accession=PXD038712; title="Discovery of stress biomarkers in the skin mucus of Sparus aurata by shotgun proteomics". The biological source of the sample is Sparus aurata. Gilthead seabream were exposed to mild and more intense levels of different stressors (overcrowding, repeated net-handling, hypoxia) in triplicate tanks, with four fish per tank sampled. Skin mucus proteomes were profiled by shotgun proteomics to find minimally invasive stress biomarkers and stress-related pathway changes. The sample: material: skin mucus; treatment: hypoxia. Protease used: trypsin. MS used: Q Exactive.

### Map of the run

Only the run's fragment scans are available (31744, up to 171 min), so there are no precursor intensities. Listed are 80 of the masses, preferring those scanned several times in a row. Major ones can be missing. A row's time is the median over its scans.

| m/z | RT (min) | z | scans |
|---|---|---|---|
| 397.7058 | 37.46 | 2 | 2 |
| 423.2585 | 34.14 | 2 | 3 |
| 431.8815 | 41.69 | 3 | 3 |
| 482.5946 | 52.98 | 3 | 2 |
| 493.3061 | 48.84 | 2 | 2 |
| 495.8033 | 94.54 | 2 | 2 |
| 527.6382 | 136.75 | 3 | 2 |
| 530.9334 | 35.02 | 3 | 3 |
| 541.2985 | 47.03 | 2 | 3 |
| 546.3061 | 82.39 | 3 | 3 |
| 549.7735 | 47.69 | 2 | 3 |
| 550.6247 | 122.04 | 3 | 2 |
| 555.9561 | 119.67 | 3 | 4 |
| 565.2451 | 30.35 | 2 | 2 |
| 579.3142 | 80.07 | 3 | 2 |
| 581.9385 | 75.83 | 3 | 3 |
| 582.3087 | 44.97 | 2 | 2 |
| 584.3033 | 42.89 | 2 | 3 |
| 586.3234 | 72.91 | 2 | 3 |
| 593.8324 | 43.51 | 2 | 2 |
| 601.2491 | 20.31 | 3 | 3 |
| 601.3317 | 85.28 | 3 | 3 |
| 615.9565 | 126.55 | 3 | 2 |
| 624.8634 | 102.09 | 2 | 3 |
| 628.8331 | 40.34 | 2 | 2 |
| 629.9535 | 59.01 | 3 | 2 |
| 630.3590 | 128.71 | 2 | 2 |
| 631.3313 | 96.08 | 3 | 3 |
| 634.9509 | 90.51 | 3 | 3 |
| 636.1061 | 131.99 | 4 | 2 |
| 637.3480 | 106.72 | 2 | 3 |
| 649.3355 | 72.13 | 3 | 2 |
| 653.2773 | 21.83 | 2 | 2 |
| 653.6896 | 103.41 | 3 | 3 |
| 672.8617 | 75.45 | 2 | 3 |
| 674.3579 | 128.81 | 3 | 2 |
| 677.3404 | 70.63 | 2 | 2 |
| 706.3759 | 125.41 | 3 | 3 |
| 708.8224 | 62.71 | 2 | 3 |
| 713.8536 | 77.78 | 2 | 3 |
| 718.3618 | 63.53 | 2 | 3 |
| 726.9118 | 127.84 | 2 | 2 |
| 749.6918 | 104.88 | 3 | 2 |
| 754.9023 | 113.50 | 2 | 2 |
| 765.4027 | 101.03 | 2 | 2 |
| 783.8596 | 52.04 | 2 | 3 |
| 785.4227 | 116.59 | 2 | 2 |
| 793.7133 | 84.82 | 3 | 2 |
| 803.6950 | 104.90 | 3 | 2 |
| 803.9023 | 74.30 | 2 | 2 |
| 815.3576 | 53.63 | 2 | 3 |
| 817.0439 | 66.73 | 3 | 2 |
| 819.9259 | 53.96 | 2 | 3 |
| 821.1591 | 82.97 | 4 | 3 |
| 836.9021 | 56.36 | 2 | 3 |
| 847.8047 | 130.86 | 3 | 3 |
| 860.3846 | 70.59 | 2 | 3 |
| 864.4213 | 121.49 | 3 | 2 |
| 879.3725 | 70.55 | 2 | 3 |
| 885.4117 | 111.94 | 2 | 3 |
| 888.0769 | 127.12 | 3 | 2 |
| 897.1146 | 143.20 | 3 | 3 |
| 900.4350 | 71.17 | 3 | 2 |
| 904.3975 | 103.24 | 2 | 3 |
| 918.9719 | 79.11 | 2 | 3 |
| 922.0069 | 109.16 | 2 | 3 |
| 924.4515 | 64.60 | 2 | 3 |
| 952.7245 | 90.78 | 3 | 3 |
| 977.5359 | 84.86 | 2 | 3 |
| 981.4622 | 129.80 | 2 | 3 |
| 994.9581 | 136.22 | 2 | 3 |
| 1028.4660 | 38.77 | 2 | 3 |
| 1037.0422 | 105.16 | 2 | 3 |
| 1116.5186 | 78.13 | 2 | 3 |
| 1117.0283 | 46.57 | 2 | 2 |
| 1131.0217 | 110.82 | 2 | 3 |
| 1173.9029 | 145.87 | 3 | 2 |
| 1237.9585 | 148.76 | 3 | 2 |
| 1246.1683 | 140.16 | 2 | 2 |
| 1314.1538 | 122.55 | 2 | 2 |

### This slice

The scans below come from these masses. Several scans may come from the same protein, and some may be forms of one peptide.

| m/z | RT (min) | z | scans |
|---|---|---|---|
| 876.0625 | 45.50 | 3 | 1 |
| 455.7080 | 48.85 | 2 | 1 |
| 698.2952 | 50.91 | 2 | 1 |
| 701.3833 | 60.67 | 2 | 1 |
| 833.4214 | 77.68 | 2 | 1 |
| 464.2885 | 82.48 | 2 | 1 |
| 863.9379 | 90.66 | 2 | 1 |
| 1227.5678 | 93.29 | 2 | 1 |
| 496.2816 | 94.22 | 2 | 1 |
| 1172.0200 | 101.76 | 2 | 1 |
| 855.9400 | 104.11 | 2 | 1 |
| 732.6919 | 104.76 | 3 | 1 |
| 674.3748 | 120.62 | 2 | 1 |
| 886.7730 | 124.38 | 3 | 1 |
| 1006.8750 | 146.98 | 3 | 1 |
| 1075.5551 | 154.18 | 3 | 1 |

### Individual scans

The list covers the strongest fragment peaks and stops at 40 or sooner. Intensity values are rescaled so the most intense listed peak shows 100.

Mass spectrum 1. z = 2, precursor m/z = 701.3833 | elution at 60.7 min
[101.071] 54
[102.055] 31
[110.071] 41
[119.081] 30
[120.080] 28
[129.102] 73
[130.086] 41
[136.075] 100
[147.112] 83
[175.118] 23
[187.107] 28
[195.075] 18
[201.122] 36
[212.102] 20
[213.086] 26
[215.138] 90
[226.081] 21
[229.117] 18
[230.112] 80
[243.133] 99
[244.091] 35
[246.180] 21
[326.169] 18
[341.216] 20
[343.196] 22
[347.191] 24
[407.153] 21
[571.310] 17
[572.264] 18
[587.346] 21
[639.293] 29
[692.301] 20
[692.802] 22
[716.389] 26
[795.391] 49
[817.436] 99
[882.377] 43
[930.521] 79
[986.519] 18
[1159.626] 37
Ion assignments: 101.071 (imm Q); 102.055 (imm E); 129.102 (y1-H2O); 130.086 (y1-NH3); 147.112 (y1); 215.138 (a2); 243.133 (b2); 246.180 (y2); 326.169 (b3-H2O); 343.196 (internal-TQL); 571.310 (y10-H2O++); 587.346 (y5); 716.389 (y6); 817.436 (y7); 930.521 (y8); 1159.626 (y10)
Matches:
#1 LETQLTENNIVK 99%
Source protein: Prefoldin subunit 6 (PFDN6, A0A671WJ76)

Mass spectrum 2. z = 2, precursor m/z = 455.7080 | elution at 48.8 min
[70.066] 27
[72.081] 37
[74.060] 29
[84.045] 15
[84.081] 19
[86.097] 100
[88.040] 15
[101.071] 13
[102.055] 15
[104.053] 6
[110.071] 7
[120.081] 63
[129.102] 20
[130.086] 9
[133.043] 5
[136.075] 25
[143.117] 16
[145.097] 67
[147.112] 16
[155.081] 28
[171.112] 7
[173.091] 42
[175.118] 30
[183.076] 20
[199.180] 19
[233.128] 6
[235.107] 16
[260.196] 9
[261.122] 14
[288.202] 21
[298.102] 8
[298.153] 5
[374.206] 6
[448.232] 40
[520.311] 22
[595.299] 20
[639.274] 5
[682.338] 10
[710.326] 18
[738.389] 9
Ion assignments: 84.045 (imm E-H2O); 86.097 (imm L/I); 88.040 (imm D); 102.055 (a1); 120.081 (imm F); 133.043 (imm C(cam)); 173.091 (a2); 175.118 (y1); 183.076 (b2-H2O); 288.202 (y2); 298.102 (b3-H2O); 298.153 (y4++); 448.232 (y3); 595.299 (y4); 710.326 (y5)
Matches:
#1 EADFC(cam)LR 99%
Source protein: Calpain-1 catalytic subunit (CAPN1, A0A671V5F1)

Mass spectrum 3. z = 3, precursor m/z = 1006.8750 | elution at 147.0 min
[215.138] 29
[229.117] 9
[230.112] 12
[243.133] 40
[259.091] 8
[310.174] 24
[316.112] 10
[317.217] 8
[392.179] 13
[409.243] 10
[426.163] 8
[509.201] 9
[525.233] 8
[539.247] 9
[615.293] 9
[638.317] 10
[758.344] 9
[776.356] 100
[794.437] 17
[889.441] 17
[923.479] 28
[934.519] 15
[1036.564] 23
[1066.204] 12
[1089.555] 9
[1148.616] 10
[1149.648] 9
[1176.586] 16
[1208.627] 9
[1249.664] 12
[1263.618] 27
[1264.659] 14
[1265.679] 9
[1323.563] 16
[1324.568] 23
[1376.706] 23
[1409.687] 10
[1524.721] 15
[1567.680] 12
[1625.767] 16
Ion assignments: 215.138 (a2); 243.133 (b2); 310.174 (y2); 409.243 (y3); 794.437 (y7); 923.479 (y8); 1036.564 (y9); 1149.648 (y10); 1208.627 (y21-H2O++)
Matches:
#1 LETQLTENNIVKEELDLLESANIVYK 90%
Source protein: Prefoldin subunit 6 (PFDN6, A0A671WJ76)

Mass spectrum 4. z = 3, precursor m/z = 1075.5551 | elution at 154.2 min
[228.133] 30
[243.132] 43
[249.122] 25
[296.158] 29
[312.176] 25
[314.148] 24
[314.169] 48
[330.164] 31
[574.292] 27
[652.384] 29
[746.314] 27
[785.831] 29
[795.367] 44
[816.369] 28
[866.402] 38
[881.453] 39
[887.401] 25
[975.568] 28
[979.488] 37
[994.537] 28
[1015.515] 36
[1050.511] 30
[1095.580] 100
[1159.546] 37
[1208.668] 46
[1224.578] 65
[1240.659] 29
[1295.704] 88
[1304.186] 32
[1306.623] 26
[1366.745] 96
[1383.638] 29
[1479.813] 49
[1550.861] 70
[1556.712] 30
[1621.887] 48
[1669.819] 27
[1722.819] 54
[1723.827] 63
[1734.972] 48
Ion assignments: 228.133 (internal-LN); 312.176 (y2); 330.164 (b3); 652.384 (y5); 746.314 (b7); 881.453 (y7); 994.537 (y8); 1095.580 (y9); 1208.668 (y10); 1295.704 (y11); 1304.186 (y24++); 1366.745 (y12); 1479.813 (y13); 1550.861 (y14); 1621.887 (y15); 1734.972 (y16)
Matches:
#1 TDIC(cam)QGALGDC(cam)WLLAAIASLTLNDNLLHR 90%
Source protein: Calpain-1 catalytic subunit (CAPN1, A0A671V5F1)

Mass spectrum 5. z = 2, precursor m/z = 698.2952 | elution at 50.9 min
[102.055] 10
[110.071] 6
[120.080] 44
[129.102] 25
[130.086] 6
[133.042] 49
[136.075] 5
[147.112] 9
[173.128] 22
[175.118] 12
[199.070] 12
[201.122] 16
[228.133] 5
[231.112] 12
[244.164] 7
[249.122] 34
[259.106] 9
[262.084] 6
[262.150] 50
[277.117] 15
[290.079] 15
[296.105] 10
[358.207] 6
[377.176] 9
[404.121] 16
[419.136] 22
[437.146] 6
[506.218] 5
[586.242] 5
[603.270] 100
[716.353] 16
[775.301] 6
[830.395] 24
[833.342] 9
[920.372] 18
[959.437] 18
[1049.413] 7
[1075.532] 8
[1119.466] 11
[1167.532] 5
Ion assignments: 102.055 (a1); 120.080 (imm F); 133.042 (imm C(cam)); 175.118 (y1); 228.133 (internal-NL); 249.122 (a2); 259.106 (b2-H2O); 262.084 (internal-C(cam)E-CO); 262.150 (y2); 277.117 (b2); 290.079 (internal-C(cam)E); 377.176 (y3); 404.121 (internal-C(cam)EN); 419.136 (b3-H2O); 437.146 (b3); 506.218 (y4); 586.242 (y5-NH3); 603.270 (y5); 716.353 (y6); 775.301 (b6-H2O); 830.395 (y7); 959.437 (y8); 1119.466 (y9)
Matches:
#1 EFC(cam)ENLPEDSR 99%
Source protein: Protein phosphatase 2, regulatory subunit A, beta b (PPP2R1B, A0A671WJ40)

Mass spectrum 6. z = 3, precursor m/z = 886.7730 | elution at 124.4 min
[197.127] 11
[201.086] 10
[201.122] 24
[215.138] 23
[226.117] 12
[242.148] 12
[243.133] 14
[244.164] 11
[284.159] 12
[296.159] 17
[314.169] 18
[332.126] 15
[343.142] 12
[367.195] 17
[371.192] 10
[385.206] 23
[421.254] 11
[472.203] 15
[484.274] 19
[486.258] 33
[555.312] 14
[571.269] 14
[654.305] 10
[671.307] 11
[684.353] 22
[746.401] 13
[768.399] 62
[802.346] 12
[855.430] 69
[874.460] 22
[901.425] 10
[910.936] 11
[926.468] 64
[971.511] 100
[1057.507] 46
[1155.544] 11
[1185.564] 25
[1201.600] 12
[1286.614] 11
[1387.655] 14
Ion assignments: 201.086 (internal-AE); 201.122 (internal-VT); 215.138 (a2); 242.148 (internal-AAV); 243.133 (b2); 296.159 (b3-H2O); 314.169 (b3); 367.195 (b4-H2O); 371.192 (internal-AVAE); 385.206 (b4); 421.254 (y3); 484.274 (b5); 555.312 (b6); 684.353 (b7); 768.399 (y6); 855.430 (y7); 926.468 (y8); 1057.507 (y9); 1185.564 (y10); 1286.614 (y11); 1387.655 (y12)
Matches:
#1 ELAAVAEP(ox)ASSEVTTQMASPSYFVR isolated at M+1 90%
Source protein: Perilipin (plin3, A0A671XBN6)

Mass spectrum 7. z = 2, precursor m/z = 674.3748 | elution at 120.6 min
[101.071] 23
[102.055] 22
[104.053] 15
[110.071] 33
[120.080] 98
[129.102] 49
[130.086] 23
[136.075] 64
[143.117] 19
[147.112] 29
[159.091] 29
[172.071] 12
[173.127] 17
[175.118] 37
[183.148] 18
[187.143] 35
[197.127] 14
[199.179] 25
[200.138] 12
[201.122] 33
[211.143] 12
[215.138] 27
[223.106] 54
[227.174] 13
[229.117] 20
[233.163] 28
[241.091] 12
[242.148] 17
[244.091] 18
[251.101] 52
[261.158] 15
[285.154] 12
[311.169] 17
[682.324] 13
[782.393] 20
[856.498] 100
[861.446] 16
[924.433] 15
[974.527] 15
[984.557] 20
Ion assignments: 101.071 (imm Q); 136.075 (imm Y); 159.091 (imm W); 175.118 (y1); 223.106 (a2); 251.101 (b2); 856.498 (y7); 984.557 (y8)
Matches:
#1 SYIQPWLVVSR 90%
Source protein: Dedicator of cytokinesis 8 (DOCK8, A0A671TUV6)

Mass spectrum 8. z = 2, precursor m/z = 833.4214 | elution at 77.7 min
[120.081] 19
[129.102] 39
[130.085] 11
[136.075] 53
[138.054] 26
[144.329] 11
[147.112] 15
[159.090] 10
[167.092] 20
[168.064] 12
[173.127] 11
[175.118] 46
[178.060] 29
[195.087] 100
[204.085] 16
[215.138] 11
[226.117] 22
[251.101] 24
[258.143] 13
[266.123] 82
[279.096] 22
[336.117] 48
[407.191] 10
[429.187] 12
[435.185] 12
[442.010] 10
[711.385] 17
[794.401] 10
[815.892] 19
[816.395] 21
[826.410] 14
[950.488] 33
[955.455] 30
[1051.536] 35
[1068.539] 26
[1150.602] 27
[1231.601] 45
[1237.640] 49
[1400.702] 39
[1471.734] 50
Ion assignments: 136.075 (imm Y); 167.092 (a2); 175.118 (y1); 195.087 (b2); 251.101 (internal-YS); 258.143 (internal-VTG); 266.123 (b3); 429.187 (b4); 794.401 (y6); 950.488 (y8); 1051.536 (y9); 1150.602 (y10); 1237.640 (y11); 1400.702 (y12); 1471.734 (y13)
Matches:
#1 GHAYSVTGVEEVVYR 90%
Source protein: Calpain-1 catalytic subunit (CAPN1, A0A671V5F1)
Probable second peptide in the scan: DYGVYLEDQGHTLR [z=2] - 279.096 (b2); 336.117 (b3); 435.185 (b4); 711.385 (y6); 826.410 (y7); 955.455 (y8); 1068.539 (y9); 1231.601 (y10)

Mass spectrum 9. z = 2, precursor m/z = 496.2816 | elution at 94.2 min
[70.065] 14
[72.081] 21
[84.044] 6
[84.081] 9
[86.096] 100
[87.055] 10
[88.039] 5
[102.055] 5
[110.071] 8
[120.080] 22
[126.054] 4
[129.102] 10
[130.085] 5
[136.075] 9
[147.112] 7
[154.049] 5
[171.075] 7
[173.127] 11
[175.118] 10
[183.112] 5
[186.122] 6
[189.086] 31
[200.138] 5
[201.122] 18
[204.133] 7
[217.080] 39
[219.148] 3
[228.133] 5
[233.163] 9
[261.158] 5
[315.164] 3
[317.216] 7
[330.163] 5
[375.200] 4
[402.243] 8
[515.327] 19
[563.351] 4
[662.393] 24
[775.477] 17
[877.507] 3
Ion assignments: 84.044 (imm E-H2O); 86.096 (imm L/I); 87.055 (imm N); 102.055 (imm E); 120.080 (imm F); 175.118 (y1); 189.086 (a2); 200.138 (internal-IN-CO); 217.080 (b2); 228.133 (internal-IN); 233.163 (internal-LF-CO); 261.158 (internal-LF); 330.163 (b3); 375.200 (internal-FIN); 402.243 (y3); 515.327 (y4); 662.393 (y5); 775.477 (y6)
Matches:
#1 SELFINLR 99%
Source protein: Calpain-1 catalytic subunit (CAPN1, A0A671V5F1)
Probable second peptide in the scan: LSNIFVIGK [z=2] - 147.112 (y1); 201.122 (b2); 204.133 (y2); 315.164 (b3); 317.216 (y3); 563.351 (y5); 877.507 (y8)

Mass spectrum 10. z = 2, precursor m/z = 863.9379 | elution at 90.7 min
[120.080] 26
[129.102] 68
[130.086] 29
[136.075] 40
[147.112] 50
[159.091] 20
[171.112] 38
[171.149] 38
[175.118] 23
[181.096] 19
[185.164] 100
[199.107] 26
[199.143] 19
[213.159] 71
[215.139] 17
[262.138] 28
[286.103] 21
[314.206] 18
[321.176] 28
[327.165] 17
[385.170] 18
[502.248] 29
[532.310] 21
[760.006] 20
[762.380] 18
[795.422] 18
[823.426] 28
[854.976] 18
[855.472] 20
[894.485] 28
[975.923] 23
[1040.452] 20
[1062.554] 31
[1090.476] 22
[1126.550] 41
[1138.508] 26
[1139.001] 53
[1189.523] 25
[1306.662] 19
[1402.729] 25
Ion assignments: 129.102 (y1-H2O); 130.086 (y1-NH3); 136.075 (imm Y); 147.112 (y1); 171.149 (a2); 199.143 (b2); 502.248 (b5); 532.310 (y6); 823.426 (y8); 1062.554 (y11-CH4SO); 1126.550 (y11)
Matches:
#1 VVSDTVGM(ox)VYQSVAGAK 90%
Source protein: Perilipin (plin3, A0A671XBN6)

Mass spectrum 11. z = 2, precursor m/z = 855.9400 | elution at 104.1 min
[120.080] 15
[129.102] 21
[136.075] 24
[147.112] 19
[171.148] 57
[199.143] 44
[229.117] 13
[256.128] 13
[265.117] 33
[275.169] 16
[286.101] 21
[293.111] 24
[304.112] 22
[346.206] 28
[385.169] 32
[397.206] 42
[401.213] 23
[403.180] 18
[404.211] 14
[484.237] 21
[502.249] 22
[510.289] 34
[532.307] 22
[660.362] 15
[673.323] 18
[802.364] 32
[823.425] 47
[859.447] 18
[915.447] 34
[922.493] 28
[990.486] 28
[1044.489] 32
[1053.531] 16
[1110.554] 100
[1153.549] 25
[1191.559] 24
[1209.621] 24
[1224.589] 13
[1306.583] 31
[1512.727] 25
Compared with scan 10, the neutral mass is about 16.00 Da lighter. Recurring here: scan 10's b2, b5, y1, y6 and y8. Moved by the same mass: that scan's y11 to 1110.554.
Ion assignments: 129.102 (y1-H2O); 136.075 (imm Y); 147.112 (y1); 171.148 (a2); 199.143 (b2); 275.169 (y3); 286.101 (internal-SDT-H2O); 304.112 (internal-SDT); 346.206 (y4); 403.180 (internal-VSDT); 484.237 (b5-H2O); 502.249 (b5); 532.307 (y6); 660.362 (y7); 823.425 (y8); 922.493 (y9); 1053.531 (y10); 1110.554 (y11); 1209.621 (y12); 1512.727 (y15)
Matches:
#1 VVSDTVGMVYQSVAGAK 99%
Source protein: Perilipin (plin3, A0A671XBN6)
Probable second peptide in the scan: EYLDFEIENGTPER [z=2] - 293.111 (b2); 401.213 (y3); 673.323 (y6); 802.364 (y7); 915.447 (y8); 1044.489 (y9); 1191.559 (y10); 1306.583 (y11)

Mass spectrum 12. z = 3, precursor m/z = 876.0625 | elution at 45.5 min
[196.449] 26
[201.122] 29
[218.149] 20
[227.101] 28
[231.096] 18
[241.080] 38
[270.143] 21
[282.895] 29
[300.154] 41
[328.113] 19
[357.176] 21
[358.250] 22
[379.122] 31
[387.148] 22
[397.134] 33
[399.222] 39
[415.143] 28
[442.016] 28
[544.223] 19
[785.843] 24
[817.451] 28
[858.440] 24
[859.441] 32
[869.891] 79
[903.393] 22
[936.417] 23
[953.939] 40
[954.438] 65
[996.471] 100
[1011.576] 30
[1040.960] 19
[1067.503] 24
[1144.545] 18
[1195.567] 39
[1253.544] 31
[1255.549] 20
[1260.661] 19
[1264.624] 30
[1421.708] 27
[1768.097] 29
Ion assignments: 201.122 (y2-NH3); 218.149 (y2); 231.096 (a2); 241.080 (b2-H2O); 300.154 (internal-DLA); 328.113 (b3-H2O); 415.143 (b4-H2O); 544.223 (internal-PETTD); 869.891 (y17++); 953.939 (y19++); 954.438 (y19++ isotope); 996.471 (y9); 1040.960 (y21++); 1067.503 (y10); 1195.567 (y12)
Matches:
#1 EESSLSSPAPETTDGAAPHNDSDLAK 90%
Source protein: PR/SET domain 2 (PRDM2, A0A671W6G3)

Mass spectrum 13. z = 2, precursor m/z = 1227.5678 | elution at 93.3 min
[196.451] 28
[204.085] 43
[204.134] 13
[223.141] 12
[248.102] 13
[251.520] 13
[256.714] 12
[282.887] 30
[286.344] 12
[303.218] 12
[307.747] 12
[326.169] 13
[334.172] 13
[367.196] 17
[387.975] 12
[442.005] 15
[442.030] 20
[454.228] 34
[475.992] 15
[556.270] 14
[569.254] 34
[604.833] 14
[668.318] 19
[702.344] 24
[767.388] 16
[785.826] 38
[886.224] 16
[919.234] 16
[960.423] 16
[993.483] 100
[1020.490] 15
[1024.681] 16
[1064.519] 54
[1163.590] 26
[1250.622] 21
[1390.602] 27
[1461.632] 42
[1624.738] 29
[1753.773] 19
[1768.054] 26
Ion assignments: 204.134 (y2); 326.169 (internal-PEV); 367.196 (y3); 454.228 (y4); 569.254 (y5); 668.318 (y6); 702.344 (b6); 767.388 (y7); 960.423 (b8); 993.483 (y9); 1064.519 (y10); 1163.590 (y11); 1250.622 (y12); 1390.602 (b12); 1461.632 (b13)
Matches:
#1 KVMEDVEEDESVAPEVVDSYGK 99%
Source protein: N-acetylneuraminate-9-phosphate synthase (NANS, A0A671UX62)

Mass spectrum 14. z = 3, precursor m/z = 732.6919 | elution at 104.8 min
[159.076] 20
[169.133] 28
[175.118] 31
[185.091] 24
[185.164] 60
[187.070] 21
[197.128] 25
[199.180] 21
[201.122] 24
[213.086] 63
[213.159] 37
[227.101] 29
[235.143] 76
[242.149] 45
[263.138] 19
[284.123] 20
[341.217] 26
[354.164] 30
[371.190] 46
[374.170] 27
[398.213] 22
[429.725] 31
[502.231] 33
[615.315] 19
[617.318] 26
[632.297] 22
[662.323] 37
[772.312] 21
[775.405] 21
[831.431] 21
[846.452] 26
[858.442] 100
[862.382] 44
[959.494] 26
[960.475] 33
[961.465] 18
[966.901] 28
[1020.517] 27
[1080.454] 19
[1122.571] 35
Ion assignments: 398.213 (y3); 429.725 (y7++); 662.323 (y5); 858.442 (y7); 959.494 (y8)
Matches:
#1 SSGPEFLQEVYTPVTYHNK 90%
Source protein: Dedicator of cytokinesis 8 (DOCK8, A0A671TUV6)

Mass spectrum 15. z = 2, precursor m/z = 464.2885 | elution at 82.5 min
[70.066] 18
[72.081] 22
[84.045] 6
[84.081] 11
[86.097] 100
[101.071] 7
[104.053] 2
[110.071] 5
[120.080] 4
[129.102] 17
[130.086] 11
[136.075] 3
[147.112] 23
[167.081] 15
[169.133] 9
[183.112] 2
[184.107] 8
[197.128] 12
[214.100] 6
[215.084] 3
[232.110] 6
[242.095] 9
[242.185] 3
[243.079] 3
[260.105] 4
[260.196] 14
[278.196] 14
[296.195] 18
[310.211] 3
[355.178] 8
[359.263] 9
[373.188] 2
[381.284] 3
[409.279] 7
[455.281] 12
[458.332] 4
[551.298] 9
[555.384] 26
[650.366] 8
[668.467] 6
Ion assignments: 70.066 (imm P); 72.081 (imm V); 84.045 (imm Q-NH3); 84.081 (imm K-NH3); 86.097 (imm L/I); 101.071 (a1); 104.053 (imm M); 129.102 (y1-H2O); 130.086 (y1-NH3); 147.112 (y1); 169.133 (internal-PV-CO); 197.128 (internal-PV); 232.110 (a2); 242.095 (b2-H2O); 242.185 (y2-H2O); 243.079 (b2-NH3); 260.105 (b2); 260.196 (y2); 278.196 (y5++); 296.195 (internal-PVV); 310.211 (internal-LPV); 355.178 (b3-H2O); 359.263 (y3); 373.188 (b3); 409.279 (internal-LPVV); 455.281 (prec-H2O++); 458.332 (y4); 551.298 (b5-H2O); 555.384 (y5); 650.366 (b6-H2O); 668.467 (y6)
Matches:
#1 QMLPVVLK 99%
Source protein: Protein phosphatase 2, regulatory subunit A, beta b (PPP2R1B, A0A671WJ40)

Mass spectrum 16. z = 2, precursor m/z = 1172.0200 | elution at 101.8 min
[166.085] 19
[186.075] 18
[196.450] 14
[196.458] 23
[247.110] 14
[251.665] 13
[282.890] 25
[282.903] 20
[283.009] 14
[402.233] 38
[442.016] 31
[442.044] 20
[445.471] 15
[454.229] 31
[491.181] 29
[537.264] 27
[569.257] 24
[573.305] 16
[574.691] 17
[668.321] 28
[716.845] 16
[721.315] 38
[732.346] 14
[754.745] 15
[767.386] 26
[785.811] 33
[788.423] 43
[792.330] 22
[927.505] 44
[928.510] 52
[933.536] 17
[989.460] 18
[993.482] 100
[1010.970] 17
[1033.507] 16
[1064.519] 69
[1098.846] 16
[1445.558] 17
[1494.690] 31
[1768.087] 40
Ion assignments: 247.110 (b2); 454.229 (y4); 491.181 (b4); 569.257 (y5); 573.305 (y11-H2O++); 668.321 (y6); 767.386 (y7); 993.482 (y9); 1064.519 (y10); 1494.690 (y14)
Matches:
#1 VM(ox)EDVEEDESVAPEVVDSYGK isolated at M+1 90%
Source protein: N-acetylneuraminate-9-phosphate synthase (NANS, A0A671UX62)

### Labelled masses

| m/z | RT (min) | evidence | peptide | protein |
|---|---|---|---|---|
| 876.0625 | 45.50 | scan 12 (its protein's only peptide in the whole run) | EESSLSSPAPETTDGAAPHNDSDLAK | PRDM2 (rests on one peptide) |
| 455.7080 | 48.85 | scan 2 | EADFC(cam)LR | CAPN1 |
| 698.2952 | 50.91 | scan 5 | EFC(cam)ENLPEDSR | PPP2R1B |
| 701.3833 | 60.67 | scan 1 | LETQLTENNIVK | PFDN6 |
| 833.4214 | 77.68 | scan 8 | GHAYSVTGVEEVVYR | CAPN1 |
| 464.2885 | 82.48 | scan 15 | QMLPVVLK | PPP2R1B |
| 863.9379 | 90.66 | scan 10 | VVSDTVGM(ox)VYQSVAGAK | plin3 |
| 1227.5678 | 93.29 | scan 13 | KVMEDVEEDESVAPEVVDSYGK | NANS |
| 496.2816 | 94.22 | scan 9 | SELFINLR | CAPN1 |
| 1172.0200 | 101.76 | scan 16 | VM(ox)EDVEEDESVAPEVVDSYGK isolated at M+1 | NANS |
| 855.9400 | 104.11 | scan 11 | VVSDTVGMVYQSVAGAK | plin3 |
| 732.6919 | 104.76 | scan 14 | SSGPEFLQEVYTPVTYHNK | DOCK8 |
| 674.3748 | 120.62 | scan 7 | SYIQPWLVVSR | DOCK8 |
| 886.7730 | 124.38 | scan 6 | ELAAVAEP(ox)ASSEVTTQMASPSYFVR isolated at M+1 | plin3 |
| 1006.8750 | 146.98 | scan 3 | LETQLTENNIVKEELDLLESANIVYK | PFDN6 |
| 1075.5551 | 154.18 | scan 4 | TDIC(cam)QGALGDC(cam)WLLAAIASLTLNDNLLHR | CAPN1 |

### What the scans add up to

- Scans 1 and 3: 2 peptides of Prefoldin subunit 6 (PFDN6, A0A671WJ76). These scans cover residues 42-67 of its 135 residues.
- Scans 2, 4, 8 and 9: 4 peptides of Calpain-1 catalytic subunit (CAPN1, A0A671V5F1). These scans cover residues 101-129, 267-281, 465-472 and 497-503 of its 705 residues.
- Scans 5 and 15: 2 peptides of Protein phosphatase 2, regulatory subunit A, beta b (PPP2R1B, A0A671WJ40). These scans cover residues 308-318 and 520-527 of its 589 residues.
- Scans 6, 10 and 11: 2 peptides of Perilipin (plin3, A0A671XBN6). These scans cover residues 117-133 and 192-216 of its 426 residues.
- Scans 7 and 14: 2 peptides of Dedicator of cytokinesis 8 (DOCK8, A0A671TUV6). These scans cover residues 96-106 and 565-583 of its 2040 residues.
- Scans 13 and 16: 2 peptides of N-acetylneuraminate-9-phosphate synthase (NANS, A0A671UX62). These scans cover residues 334-355 of its 359 residues.